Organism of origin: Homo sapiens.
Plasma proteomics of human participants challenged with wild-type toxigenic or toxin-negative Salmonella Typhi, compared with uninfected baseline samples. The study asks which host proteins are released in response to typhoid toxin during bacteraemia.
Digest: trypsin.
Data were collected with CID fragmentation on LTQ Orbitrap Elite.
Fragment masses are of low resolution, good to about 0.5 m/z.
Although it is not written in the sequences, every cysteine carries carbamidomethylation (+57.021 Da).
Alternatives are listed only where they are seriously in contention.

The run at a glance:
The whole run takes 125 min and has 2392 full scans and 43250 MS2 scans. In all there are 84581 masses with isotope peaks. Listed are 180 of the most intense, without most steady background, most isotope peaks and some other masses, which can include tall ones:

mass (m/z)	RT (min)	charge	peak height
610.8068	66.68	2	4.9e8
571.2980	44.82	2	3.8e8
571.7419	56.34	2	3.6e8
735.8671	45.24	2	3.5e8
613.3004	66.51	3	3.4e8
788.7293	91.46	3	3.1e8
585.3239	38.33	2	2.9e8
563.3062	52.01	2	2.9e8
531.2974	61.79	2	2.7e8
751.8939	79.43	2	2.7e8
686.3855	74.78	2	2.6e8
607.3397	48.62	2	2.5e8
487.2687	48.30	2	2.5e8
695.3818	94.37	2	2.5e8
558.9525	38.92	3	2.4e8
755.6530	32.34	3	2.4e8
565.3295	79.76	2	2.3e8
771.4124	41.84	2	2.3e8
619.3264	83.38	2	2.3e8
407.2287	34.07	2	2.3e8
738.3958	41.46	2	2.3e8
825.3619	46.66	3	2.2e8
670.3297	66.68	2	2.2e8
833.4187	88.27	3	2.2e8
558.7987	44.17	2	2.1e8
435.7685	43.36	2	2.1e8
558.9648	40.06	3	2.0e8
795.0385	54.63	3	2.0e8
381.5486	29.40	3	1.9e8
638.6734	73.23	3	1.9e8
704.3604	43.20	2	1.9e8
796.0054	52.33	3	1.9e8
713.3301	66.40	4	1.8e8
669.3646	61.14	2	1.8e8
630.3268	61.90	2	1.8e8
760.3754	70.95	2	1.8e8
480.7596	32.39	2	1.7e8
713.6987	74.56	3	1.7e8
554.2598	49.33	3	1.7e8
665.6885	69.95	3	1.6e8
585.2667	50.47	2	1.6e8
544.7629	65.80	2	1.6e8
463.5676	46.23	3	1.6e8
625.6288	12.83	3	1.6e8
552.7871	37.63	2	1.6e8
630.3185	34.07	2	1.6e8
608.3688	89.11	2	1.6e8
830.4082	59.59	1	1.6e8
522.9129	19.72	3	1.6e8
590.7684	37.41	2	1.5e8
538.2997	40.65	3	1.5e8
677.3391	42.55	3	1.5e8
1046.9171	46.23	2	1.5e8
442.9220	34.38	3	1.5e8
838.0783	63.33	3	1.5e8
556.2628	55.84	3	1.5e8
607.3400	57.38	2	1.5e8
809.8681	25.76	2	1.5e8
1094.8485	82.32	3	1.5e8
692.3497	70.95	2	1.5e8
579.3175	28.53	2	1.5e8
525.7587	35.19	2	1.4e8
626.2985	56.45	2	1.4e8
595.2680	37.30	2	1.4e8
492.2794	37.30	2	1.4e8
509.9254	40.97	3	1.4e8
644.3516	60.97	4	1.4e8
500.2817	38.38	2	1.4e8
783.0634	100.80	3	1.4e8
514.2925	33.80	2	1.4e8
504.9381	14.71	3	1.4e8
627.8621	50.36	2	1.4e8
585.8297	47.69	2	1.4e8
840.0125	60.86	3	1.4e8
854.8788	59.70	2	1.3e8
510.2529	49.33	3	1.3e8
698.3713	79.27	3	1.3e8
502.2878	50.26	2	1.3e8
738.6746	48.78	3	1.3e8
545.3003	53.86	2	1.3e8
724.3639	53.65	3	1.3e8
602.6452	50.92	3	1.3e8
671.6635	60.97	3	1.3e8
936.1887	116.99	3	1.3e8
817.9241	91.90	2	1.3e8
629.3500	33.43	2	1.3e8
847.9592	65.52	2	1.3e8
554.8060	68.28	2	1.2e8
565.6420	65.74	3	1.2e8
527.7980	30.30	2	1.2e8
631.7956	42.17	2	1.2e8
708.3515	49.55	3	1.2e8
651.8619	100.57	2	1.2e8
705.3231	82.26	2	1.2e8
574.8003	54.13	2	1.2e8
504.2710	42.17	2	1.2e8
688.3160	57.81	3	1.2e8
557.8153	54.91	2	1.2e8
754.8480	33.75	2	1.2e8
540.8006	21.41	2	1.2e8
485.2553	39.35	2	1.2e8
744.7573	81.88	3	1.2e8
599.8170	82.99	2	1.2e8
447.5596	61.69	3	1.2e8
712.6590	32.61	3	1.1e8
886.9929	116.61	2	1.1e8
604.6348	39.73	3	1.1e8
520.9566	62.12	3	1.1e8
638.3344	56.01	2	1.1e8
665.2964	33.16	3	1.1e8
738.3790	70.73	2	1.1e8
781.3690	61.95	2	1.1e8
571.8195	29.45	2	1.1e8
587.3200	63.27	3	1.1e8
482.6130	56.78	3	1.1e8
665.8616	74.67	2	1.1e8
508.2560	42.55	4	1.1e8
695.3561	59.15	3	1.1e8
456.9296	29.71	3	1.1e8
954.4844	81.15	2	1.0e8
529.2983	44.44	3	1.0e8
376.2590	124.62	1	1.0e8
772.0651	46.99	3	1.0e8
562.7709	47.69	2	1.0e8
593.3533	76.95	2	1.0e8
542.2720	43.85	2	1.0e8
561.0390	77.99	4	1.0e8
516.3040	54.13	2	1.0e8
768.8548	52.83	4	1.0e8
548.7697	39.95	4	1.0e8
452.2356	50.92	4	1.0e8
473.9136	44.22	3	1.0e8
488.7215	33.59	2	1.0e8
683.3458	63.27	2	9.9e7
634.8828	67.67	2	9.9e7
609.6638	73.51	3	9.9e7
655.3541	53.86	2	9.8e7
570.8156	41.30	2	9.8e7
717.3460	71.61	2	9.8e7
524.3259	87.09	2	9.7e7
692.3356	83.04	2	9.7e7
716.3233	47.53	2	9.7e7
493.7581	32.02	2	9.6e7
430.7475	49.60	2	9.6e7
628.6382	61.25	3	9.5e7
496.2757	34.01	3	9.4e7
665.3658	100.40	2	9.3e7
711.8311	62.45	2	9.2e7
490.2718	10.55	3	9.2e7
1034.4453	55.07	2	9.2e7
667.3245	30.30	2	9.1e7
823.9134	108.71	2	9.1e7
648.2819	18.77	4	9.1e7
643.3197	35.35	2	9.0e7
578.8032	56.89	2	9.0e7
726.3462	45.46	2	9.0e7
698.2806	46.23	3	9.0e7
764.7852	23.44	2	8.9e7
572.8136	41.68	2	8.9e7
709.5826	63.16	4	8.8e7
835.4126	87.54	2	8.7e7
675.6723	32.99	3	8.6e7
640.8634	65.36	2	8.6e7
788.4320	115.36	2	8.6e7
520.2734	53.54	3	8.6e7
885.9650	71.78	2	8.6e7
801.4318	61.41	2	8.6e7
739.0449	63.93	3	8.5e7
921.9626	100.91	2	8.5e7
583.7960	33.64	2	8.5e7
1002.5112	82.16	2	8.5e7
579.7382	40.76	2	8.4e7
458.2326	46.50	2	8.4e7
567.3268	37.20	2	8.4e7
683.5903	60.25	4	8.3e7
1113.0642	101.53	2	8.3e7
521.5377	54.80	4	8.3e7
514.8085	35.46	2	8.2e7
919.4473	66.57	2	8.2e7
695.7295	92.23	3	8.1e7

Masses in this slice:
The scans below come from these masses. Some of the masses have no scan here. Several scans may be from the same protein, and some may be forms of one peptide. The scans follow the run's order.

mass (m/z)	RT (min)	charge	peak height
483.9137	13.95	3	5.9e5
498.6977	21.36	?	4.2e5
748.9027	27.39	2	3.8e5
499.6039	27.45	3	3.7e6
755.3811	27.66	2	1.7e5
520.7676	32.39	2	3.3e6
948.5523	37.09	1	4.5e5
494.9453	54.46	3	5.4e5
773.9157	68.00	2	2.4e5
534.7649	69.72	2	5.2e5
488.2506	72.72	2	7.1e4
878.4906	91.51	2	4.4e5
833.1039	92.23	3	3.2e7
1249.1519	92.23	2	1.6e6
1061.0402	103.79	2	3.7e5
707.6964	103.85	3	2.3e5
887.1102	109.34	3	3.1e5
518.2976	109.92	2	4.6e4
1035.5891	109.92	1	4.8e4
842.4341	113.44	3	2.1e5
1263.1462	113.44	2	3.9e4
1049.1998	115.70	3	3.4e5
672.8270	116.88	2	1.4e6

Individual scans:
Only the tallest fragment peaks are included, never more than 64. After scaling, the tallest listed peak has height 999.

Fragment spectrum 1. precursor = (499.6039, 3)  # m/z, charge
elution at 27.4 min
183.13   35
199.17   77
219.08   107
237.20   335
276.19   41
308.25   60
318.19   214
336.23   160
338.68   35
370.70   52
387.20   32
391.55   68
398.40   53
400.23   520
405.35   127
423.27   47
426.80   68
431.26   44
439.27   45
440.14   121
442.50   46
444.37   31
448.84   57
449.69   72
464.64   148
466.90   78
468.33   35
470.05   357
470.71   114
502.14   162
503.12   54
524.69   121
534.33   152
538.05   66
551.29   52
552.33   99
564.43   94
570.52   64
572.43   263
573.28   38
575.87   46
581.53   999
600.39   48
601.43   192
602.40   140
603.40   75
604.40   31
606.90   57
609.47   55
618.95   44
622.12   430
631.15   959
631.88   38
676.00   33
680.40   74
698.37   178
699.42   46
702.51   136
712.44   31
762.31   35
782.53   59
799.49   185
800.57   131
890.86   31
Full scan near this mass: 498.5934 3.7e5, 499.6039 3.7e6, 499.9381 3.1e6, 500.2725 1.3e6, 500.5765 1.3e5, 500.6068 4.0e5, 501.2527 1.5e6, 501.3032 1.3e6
Sequence: (+27.99)-AHVSFKPTVAQQR
Reliability: 85%
From: Inter-alpha-trypsin inhibitor heavy chain H2 (ITIH2, P19823)
Matched peaks: 219.08 = b2-H2O+ | 237.20 = b2+ | 308.25 = a3+ | 318.19 = b3-H2O+ | 336.23 = b3+ | 398.40 = b7++ | 400.23 = y7++ | 423.27 = b4+ | 431.26 = y3+ | 448.84 = b8++ | 464.64 = y8++ | 538.05 = y9++ | 552.33 = b5-H2O+ | 572.43 = y10-H2O++ | 581.53 = y10++ | 601.43 = y5+ | 622.12 = y11-H2O++ | 631.15 = y11++ | 680.40 = b6-H2O+ | 698.37 = b6+ | 702.51 = y6+ | 799.49 = y7+

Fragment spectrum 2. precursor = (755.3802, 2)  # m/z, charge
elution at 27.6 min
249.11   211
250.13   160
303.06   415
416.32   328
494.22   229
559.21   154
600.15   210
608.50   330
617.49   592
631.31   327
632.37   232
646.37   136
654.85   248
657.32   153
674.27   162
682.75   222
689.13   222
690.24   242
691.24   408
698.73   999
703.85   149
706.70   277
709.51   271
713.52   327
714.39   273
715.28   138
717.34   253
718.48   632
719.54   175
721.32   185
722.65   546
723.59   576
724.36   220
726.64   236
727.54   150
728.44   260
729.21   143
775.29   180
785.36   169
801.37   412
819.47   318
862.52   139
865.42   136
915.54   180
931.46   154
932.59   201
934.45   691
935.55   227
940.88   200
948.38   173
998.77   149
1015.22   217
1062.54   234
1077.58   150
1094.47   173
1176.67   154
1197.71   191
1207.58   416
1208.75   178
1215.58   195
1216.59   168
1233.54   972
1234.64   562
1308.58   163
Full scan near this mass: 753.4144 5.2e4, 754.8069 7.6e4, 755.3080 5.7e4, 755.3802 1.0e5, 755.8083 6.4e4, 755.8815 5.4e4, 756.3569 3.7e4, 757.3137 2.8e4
Sequence: IYGNQDTSSQLK(+27.99)K
Reliability: 70%
Could also be: IYGNQDTSSQLKK(+27.99) (prob. 20%)
Same sequence; the site is what is uncertain.
From: Inter-alpha-trypsin inhibitor heavy chain H2 (ITIH2, P19823)
Matched peaks (first sequence): 249.11 = a2+ | 303.06 = y2+ | 416.32 = y3+ | 559.21 = b5-NH3+ | 617.49 = y11++ | 631.31 = y5+ | 674.27 = b6-NH3+ | 691.24 = b6+ | 698.73 = y12++ | 718.48 = y6+ | 719.54 = y6+ M+1 | 775.29 = b7-NH3+ | 819.47 = y7+ | 934.45 = y8+ | 935.55 = y8+ M+1 | 948.38 = b9-H2O+ | 1062.54 = y9+ | 1094.47 = b10+ | 1176.67 = y10+ | 1207.58 = b11+ | 1208.75 = b11+ M+1 | 1215.58 = y11-H2O+ | 1233.54 = y11+ | 1234.64 = y11+ M+1

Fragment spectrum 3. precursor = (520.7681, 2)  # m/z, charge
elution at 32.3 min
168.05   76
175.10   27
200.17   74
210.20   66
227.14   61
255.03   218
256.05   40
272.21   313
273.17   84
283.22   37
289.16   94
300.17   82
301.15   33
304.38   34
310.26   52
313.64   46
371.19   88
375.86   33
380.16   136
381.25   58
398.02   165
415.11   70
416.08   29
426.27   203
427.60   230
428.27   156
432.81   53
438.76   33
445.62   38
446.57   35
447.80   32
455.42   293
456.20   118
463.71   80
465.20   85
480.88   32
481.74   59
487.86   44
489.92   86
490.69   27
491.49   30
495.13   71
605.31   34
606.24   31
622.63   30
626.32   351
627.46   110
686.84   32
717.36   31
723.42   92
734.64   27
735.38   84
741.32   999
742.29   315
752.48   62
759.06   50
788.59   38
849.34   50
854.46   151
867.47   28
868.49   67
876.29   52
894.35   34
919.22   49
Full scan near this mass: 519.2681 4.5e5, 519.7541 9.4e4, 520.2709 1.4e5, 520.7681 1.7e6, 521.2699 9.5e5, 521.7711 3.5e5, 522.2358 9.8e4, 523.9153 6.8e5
Sequence: WLDLSHNR
Reliability: 99%
From: Insulin-like growth factor-binding protein complex acid labile subunit (IGFALS, P35858)
Matched peaks: 175.10 = y1+ | 272.21 = a2+ | 289.16 = y2+ | 300.17 = b2+ | 313.64 = y5++ | 371.19 = y6++ | 415.11 = b3+ | 426.27 = y3+ | 427.60 = y7++ | 626.32 = y5+ | 627.46 = y5+ M+1 | 723.42 = y6-H2O+ | 741.32 = y6+ | 742.29 = y6+ M+1 | 752.48 = b6+ | 849.34 = b7-NH3+ | 854.46 = y7+

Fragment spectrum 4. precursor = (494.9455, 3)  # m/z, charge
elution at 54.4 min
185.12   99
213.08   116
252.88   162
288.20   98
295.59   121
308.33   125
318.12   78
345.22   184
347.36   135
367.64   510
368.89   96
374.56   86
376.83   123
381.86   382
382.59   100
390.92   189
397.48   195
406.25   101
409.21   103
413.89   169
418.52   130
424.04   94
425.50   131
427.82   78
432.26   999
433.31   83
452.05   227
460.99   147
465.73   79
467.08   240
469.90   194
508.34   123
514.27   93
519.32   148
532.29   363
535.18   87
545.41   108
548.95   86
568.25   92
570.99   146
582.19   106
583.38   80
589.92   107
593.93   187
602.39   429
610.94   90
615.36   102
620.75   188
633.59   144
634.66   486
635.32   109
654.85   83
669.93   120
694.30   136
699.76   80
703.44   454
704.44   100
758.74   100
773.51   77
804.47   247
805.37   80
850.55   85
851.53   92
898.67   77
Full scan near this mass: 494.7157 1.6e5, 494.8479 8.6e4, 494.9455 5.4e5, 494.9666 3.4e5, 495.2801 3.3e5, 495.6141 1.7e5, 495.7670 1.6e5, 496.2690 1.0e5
Sequence: (+27.99)-IRPHTFTGLSGLR
Reliability: 85%
From: Insulin-like growth factor-binding protein complex acid labile subunit (IGFALS, P35858)
Matched peaks: 288.20 = y2+ | 345.22 = y3+ | 381.86 = b6-H2O++ | 390.92 = b6++ | 432.26 = y4+ | 433.31 = y4+ M+1 | 469.90 = b8++ | 514.27 = b4-H2O+ | 532.29 = b4+ | 545.41 = y5+ | 602.39 = y6+ | 615.36 = b5-H2O+ | 654.85 = b12++ | 703.44 = y7+ | 704.44 = y7+ M+1 | 850.55 = y8+

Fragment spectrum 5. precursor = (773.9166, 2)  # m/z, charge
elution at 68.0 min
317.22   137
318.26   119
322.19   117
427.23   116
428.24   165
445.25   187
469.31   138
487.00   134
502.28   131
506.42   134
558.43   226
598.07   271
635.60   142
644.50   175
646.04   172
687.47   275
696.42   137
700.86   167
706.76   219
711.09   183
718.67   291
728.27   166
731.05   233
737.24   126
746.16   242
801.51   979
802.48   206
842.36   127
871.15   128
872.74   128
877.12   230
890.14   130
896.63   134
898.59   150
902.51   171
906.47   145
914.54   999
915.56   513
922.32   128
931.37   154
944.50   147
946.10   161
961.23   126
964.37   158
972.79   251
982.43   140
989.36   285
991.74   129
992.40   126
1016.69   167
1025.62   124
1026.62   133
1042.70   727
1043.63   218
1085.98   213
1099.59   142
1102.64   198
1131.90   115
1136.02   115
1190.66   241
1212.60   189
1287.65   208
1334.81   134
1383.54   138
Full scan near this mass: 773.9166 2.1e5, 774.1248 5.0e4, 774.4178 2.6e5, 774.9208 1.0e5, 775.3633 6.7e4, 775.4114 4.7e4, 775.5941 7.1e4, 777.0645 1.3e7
Sequence: (+27.99)-KGGSFQLNELQGLK
Reliability: 70%
Could also be: K(+27.99)GGSFQLNELQGLK (prob. 10%)
Same sequence; the site is what is uncertain.
From: Lactotransferrin (LTF, P02788)
Matched peaks (first sequence): 317.22 = y3+ | 427.23 = y4-H2O+ | 428.24 = y4-NH3+ | 445.25 = y4+ | 558.43 = y5+ | 687.47 = y6+ | 801.51 = y7+ | 802.48 = y7+ M+1 | 842.36 = b8-H2O+ | 914.54 = y8+ | 915.56 = y8+ M+1 | 989.36 = b9+ | 1025.62 = y9-NH3+ | 1042.70 = y9+ | 1043.63 = y9+ M+1 | 1102.64 = b10+ | 1212.60 = b11-H2O+ | 1287.65 = b12+

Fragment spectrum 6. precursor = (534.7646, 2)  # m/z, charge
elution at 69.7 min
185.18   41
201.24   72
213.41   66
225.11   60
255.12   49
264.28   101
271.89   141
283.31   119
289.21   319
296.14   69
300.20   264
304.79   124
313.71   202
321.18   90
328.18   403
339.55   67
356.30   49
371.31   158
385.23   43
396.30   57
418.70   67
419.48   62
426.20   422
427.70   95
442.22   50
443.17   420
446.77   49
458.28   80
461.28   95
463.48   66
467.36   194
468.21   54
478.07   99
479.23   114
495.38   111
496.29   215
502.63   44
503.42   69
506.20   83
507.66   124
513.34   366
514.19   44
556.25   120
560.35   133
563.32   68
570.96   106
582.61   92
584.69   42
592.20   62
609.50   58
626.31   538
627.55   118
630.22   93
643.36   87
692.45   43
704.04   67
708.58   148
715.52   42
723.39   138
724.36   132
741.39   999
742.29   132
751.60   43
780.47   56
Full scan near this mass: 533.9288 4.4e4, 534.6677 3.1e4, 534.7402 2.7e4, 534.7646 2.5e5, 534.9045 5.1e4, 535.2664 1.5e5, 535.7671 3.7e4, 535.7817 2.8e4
Compared with scan 3, the neutral mass is about 27.99 Da heavier. Recurring here: that scan's y2+, y3+, y5+, y5++, y6+, y6++ and y7++. Moved by the same mass: scan 3's b2+ to 328.18, b3+ to 443.17, b6+ to 780.47.
Sequence: (+27.99)-WLDLSHNR
Reliability: 90%
From: Insulin-like growth factor-binding protein complex acid labile subunit (IGFALS, P35858)
Matched peaks: 289.21 = y2+ | 300.20 = a2+ | 313.71 = y5++ | 328.18 = b2+ | 371.31 = y6++ | 426.20 = y3+ | 427.70 = y7++ | 443.17 = b3+ | 513.34 = y4+ | 514.19 = y4+ M+1 | 556.25 = b4+ | 626.31 = y5+ | 643.36 = b5+ | 723.39 = y6-H2O+ | 741.39 = y6+ | 742.29 = y6+ M+1 | 780.47 = b6+

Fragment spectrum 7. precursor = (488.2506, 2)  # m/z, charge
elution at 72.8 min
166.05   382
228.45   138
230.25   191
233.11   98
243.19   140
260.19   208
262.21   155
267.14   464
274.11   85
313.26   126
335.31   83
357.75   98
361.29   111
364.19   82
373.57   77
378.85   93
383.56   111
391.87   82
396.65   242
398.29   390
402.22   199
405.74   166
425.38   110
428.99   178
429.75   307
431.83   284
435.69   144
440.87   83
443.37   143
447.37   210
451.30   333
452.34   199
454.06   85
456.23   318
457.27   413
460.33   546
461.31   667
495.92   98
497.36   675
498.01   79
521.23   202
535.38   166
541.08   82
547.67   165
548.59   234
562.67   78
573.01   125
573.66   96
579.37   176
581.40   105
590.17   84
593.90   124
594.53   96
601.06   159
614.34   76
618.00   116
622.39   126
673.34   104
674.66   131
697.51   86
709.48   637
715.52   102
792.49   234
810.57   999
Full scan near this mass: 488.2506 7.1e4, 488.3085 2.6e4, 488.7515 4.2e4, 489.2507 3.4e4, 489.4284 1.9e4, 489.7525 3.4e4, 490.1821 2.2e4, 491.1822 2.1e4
Sequence: FLHVPDTF
Reliability: 99%
From: Inter-alpha-trypsin inhibitor heavy chain H2 (ITIH2, P19823)
Matched peaks: 166.05 = y1+ | 233.11 = a2+ | 243.19 = b2-H2O+ | 267.14 = y2+ | 364.19 = y3-H2O+ | 398.29 = b3+ | 497.36 = b4+ | 594.53 = b5+ | 709.48 = b6+ | 715.52 = y6+ | 792.49 = b7-H2O+ | 810.57 = b7+

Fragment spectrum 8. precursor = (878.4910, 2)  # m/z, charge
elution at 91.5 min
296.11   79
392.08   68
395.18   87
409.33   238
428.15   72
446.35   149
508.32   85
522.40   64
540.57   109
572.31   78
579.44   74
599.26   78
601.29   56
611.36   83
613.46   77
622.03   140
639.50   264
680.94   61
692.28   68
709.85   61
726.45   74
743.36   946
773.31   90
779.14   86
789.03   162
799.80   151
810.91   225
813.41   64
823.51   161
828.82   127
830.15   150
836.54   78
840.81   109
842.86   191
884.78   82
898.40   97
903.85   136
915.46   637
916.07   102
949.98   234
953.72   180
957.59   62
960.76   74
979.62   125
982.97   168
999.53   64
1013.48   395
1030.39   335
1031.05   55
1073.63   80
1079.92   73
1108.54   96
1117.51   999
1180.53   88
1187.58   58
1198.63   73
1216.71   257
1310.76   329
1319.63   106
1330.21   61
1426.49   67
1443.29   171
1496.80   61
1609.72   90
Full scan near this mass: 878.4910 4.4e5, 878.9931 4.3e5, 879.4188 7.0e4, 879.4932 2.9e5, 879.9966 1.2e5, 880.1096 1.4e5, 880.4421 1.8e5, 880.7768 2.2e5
Sequence: SLIILVSDGDPTVGELK
Reliability: 99%
From: Inter-alpha-trypsin inhibitor heavy chain H2 (ITIH2, P19823)
Matched peaks: 296.11 = b3-H2O+ | 409.33 = b4-H2O+ | 428.15 = y4-H2O+ | 446.35 = y4+ | 522.40 = b5-H2O+ | 540.57 = b5+ | 611.36 = a6+ | 639.50 = b6+ | 743.36 = y7+ | 823.51 = b8-H2O+ | 898.40 = b9+ or y9-NH3+ | 915.46 = y9+ | 1013.48 = b10+ | 1030.39 = y10+ | 1117.51 = y11+ | 1198.63 = y12-H2O+ | 1216.71 = y12+ | 1310.76 = b13+ | 1496.80 = b15+ | 1609.72 = b16+

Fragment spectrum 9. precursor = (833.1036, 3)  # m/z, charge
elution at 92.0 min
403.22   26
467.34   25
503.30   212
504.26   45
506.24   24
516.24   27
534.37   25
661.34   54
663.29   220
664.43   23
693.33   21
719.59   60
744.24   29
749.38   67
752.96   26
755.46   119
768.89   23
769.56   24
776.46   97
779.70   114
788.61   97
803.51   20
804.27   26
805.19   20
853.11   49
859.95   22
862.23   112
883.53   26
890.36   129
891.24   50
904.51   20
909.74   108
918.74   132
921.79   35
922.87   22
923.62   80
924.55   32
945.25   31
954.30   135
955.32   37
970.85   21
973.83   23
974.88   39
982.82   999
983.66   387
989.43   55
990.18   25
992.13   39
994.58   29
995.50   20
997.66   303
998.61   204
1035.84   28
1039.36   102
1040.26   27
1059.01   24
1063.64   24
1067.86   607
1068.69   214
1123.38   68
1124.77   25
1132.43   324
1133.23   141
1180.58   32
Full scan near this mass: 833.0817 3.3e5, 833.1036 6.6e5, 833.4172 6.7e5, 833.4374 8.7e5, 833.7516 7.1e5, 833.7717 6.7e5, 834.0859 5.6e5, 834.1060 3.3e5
Sequence: SFEGLGQLEVLTLDHNQLQEVK
Reliability: 99%
From: Insulin-like growth factor-binding protein complex acid labile subunit (IGFALS, P35858)
Matched peaks: 403.22 = b4-H2O+ | 503.30 = y4+ | 504.26 = y4+ M+1 | 516.24 = b5-H2O+ | 534.37 = b5+ | 663.29 = y11++ | 755.46 = y20+++ | 768.89 = y13++ | 890.36 = y15++ | 954.30 = y16++ | 982.82 = y17++ | 997.66 = b18++ | 1039.36 = y18++ | 1067.86 = y19++ | 1132.43 = y20++

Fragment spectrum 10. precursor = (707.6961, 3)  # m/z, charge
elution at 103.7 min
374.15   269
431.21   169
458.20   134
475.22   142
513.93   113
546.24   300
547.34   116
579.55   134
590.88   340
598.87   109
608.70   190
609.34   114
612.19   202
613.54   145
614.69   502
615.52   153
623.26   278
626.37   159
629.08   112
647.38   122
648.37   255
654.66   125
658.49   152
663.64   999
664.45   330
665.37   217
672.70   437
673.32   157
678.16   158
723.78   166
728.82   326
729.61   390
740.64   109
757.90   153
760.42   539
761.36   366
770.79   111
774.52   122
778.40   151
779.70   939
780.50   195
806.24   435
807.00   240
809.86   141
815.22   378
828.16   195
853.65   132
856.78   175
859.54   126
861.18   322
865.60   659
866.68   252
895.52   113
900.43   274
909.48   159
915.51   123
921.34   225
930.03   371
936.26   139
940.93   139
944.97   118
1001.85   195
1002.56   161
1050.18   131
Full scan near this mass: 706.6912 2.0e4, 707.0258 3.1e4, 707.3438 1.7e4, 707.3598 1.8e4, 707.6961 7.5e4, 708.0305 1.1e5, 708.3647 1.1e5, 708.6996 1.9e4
Sequence: FDPAKLDQIESVITATSANT
Reliability: 99%
From: Inter-alpha-trypsin inhibitor heavy chain H2 (ITIH2, P19823)
Matched peaks: 374.15 = y4-H2O+ | 431.21 = b4+ | 458.20 = b8++ | 475.22 = y5-H2O+ | 579.55 = b10++ | 672.70 = b12++ | 728.82 = b13++ | 778.40 = y8+ | 779.70 = b14++ | 815.22 = b15++ | 865.60 = b16++ | 915.51 = b8+ | 930.03 = y18++ | 1001.85 = b19++

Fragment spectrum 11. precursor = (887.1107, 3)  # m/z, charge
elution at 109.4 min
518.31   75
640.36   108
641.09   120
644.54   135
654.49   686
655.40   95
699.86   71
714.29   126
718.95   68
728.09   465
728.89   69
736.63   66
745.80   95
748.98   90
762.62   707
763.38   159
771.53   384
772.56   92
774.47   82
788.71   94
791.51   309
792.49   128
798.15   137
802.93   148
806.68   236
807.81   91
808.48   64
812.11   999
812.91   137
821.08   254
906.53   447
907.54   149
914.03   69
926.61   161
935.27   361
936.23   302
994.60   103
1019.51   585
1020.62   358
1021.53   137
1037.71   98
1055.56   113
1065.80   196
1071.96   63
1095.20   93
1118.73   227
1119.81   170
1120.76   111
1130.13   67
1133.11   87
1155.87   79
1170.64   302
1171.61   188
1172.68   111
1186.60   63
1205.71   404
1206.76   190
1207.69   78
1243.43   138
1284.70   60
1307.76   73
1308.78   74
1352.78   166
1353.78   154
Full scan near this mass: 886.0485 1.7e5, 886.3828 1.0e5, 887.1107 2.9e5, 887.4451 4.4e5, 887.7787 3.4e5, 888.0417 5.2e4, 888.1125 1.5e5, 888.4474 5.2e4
Sequence: (+27.99)-TILDDLRAEDHFSVIDFNQNIR
Reliability: 70%
Could also be: T(+27.99)ILDDLRAEDHFSVIDFNQNIR (prob. 5%)
Same sequence; the site is what is uncertain.
From: Inter-alpha-trypsin inhibitor heavy chain H2 (ITIH2, P19823), if the peptide is right
Matched peaks (first sequence): 644.54 = y5+ | 654.49 = b11++ | 718.95 = b12-H2O++ | 728.09 = b12++ | 736.63 = y12-H2O++ | 745.80 = y12++ | 762.62 = b13-H2O++ | 771.53 = b13++ | 774.47 = y6-NH3+ | 791.51 = y6+ | 792.49 = y6+ M+1 | 802.93 = y13++ | 806.68 = y20+++ | 812.11 = b14-H2O++ | 821.08 = b14++ | 906.53 = y7+ | 907.54 = y7+ M+1 | 926.61 = b8+ | 935.27 = b16++ | 1019.51 = y8+ | 1020.62 = y8+ M+1 | 1037.71 = y17++ | 1055.56 = b9+ | 1065.80 = b18++ | 1095.20 = y18++ | 1118.73 = y9+ | 1119.81 = y9+ M+1 | 1170.64 = b10+ | 1171.61 = b10+ M+1 | 1186.60 = b20++ | 1205.71 = y10+ | 1206.76 = y10+ M+1 | 1243.43 = b21++ | 1307.76 = b11+ | 1308.78 = b11+ M+1 | 1352.78 = y11+ | 1353.78 = y11+ M+1

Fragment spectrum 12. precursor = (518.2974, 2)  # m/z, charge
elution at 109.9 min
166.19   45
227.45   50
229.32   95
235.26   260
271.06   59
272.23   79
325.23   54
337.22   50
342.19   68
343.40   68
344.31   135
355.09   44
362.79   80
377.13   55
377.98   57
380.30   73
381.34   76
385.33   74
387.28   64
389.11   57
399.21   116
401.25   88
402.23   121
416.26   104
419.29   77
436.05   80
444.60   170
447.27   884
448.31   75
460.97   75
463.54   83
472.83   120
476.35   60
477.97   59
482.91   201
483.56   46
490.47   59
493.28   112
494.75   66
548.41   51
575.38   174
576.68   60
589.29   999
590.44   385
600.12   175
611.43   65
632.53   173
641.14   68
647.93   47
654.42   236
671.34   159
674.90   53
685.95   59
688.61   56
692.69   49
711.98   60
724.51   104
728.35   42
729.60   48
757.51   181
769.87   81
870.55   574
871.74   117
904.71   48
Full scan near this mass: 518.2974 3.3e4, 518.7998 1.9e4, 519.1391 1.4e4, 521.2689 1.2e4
Sequence: LAYLQPALF
Reliability: 99%
From: Insulin-like growth factor-binding protein complex acid labile subunit (IGFALS, P35858)
Matched peaks: 166.19 = y1+ | 447.27 = y4+ | 448.31 = y4+ M+1 | 575.38 = y5+ | 589.29 = b5+ | 590.44 = b5+ M+1 | 671.34 = y6-NH3+ | 757.51 = b7+ | 870.55 = b8+ | 871.74 = b8+ M+1

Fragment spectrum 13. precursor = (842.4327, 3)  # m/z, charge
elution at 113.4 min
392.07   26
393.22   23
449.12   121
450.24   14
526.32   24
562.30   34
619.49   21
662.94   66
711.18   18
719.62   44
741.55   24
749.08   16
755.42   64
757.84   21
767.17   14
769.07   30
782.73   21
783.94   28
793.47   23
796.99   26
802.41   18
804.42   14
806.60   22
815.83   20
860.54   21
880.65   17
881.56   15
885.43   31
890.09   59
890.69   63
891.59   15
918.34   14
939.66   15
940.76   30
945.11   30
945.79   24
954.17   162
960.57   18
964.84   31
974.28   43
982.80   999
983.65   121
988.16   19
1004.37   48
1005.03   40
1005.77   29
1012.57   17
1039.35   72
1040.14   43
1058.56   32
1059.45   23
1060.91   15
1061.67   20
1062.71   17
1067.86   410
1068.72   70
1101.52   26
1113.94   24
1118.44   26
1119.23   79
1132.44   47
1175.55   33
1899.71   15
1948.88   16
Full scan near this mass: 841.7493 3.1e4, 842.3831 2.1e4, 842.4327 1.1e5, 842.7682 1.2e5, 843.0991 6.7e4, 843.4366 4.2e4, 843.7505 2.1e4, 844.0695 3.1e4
Against scan 9, this peptide measures about 27.99 Da heavier. Recurring here: scan 9's y11++, y13++, y15++, y16++, y17++, y18++ and y19++. Shifted by that mass: scan 9's b5+ to 562.30.
Sequence: (+27.99)-SFEGLGQLEVLTLDHNQLQEVK
Reliability: 85%
From: Insulin-like growth factor-binding protein complex acid labile subunit (IGFALS, P35858)
Matched peaks: 392.07 = b3+ | 449.12 = b4+ | 450.24 = b4+ M+1 | 562.30 = b5+ | 619.49 = b6+ | 662.94 = y11++ | 719.62 = y12++ | 769.07 = y13++ | 860.54 = b8+ | 890.09 = y15++ | 945.11 = y16-H2O++ | 954.17 = y16++ | 982.80 = y17++ | 1039.35 = y18++ | 1058.56 = y19-H2O++ | 1067.86 = y19++

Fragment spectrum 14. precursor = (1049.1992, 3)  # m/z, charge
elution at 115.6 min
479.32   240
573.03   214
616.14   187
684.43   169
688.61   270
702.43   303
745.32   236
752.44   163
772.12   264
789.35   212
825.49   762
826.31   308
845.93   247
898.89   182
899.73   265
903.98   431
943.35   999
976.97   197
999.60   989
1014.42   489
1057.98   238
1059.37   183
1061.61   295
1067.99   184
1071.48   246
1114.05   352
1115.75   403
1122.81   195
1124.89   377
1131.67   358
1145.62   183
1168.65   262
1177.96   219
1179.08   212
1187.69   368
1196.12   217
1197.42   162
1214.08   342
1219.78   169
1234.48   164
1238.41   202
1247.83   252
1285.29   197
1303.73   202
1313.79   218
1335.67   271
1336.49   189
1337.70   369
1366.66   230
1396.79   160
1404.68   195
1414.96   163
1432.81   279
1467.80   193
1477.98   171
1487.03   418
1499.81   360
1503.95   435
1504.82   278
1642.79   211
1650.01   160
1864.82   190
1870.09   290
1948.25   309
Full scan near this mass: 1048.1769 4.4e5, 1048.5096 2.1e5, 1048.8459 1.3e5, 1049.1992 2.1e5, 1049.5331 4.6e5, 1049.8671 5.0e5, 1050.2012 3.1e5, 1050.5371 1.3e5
Sequence: (+27.99)-SILQMSLDHHIVTPLTSLVIENEAGDER
Reliability: 30%
From: Inter-alpha-trypsin inhibitor heavy chain H2 (ITIH2, P19823), if the peptide is right
Matched peaks: 688.61 = b6+ | 752.44 = b13++ | 1057.98 = b19++ | 1114.05 = b20++ | 1115.75 = y20++ | 1131.67 = y10+ | 1303.73 = b11+ | 1313.79 = y12-H2O+ | 1335.67 = b24++ | 1432.81 = y13+ | 1503.95 = b13+ | 1504.82 = b13+ M+1 | 1642.79 = y15+

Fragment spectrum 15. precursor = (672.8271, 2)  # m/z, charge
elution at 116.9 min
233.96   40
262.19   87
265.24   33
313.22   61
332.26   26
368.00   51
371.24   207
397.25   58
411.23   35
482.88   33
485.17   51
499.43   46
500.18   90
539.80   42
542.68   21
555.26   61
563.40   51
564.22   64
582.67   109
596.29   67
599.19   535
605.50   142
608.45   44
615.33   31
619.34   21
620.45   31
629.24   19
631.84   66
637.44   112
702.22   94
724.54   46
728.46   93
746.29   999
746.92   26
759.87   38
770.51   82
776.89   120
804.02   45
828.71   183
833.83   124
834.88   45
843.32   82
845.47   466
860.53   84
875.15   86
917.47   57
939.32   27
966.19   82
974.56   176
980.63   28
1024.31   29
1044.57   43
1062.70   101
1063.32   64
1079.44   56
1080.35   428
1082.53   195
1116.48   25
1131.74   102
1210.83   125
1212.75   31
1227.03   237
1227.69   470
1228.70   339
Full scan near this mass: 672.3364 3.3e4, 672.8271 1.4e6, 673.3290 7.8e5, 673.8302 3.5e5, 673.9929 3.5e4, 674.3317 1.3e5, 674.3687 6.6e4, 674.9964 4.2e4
Sequence: AGELEVFNGYFV
Reliability: 99%
From: Inter-alpha-trypsin inhibitor heavy chain H2 (ITIH2, P19823)
Matched peaks: 265.24 = y2+ | 371.24 = b4+ | 485.17 = y4+ | 500.18 = b5+ | 599.19 = y5+ or b6+ | 728.46 = b7-H2O+ | 746.29 = y6+ | 843.32 = b8-NH3+ | 845.47 = y7+ | 860.53 = b8+ | 917.47 = b9+ | 974.56 = y8+ | 1063.32 = b10-NH3+ | 1080.35 = b10+ | 1227.69 = b11+ | 1228.70 = b11+ M+1

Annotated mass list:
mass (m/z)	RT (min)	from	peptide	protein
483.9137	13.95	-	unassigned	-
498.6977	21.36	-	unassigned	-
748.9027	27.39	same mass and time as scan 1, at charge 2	(+27.99)-AHVSFKPTVAQQR	ITIH2
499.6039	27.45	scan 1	(+27.99)-AHVSFKPTVAQQR	ITIH2
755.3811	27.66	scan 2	IYGNQDTSSQLK(+27.99)K (site uncertain)	ITIH2
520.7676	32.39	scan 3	WLDLSHNR	IGFALS
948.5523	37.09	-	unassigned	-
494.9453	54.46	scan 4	(+27.99)-IRPHTFTGLSGLR	IGFALS
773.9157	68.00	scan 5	(+27.99)-KGGSFQLNELQGLK (site uncertain)	LTF
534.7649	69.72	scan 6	(+27.99)-WLDLSHNR	IGFALS
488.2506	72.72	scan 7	FLHVPDTF	ITIH2
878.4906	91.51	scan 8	SLIILVSDGDPTVGELK	ITIH2
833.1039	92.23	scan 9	SFEGLGQLEVLTLDHNQLQEVK	IGFALS
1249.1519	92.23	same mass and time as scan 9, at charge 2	SFEGLGQLEVLTLDHNQLQEVK	IGFALS
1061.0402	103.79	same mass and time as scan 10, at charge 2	FDPAKLDQIESVITATSANT	ITIH2
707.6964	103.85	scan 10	FDPAKLDQIESVITATSANT	ITIH2
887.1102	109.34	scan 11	(+27.99)-TILDDLRAEDHFSVIDFNQNIR (uncertain)	ITIH2, if the peptide is right
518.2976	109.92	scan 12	LAYLQPALF	IGFALS
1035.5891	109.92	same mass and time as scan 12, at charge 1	LAYLQPALF	IGFALS
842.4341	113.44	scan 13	(+27.99)-SFEGLGQLEVLTLDHNQLQEVK	IGFALS
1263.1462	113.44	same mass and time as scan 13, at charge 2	(+27.99)-SFEGLGQLEVLTLDHNQLQEVK	IGFALS
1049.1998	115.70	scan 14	(+27.99)-SILQMSLDHHIVTPLTSLVIENEAGDER (only a guess)	ITIH2, if the peptide is right
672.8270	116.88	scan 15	AGELEVFNGYFV	ITIH2

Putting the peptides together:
- Scans 1, 2, 7, 8, 10 and 15: 6 peptides of Inter-alpha-trypsin inhibitor heavy chain H2 (ITIH2, P19823). These scans cover residues 223-230, 247-259, 285-296, 414-430, 476-488 and 533-552 of its 946 residues. Scans 11 and 14 may belong here too.
- Scans 3, 4, 6, 9, 12 and 13: 4 peptides of Insulin-like growth factor-binding protein complex acid labile subunit (IGFALS, P35858). These scans cover residues 206-214, 270-277, 333-354 and 401-413 of its 605 residues.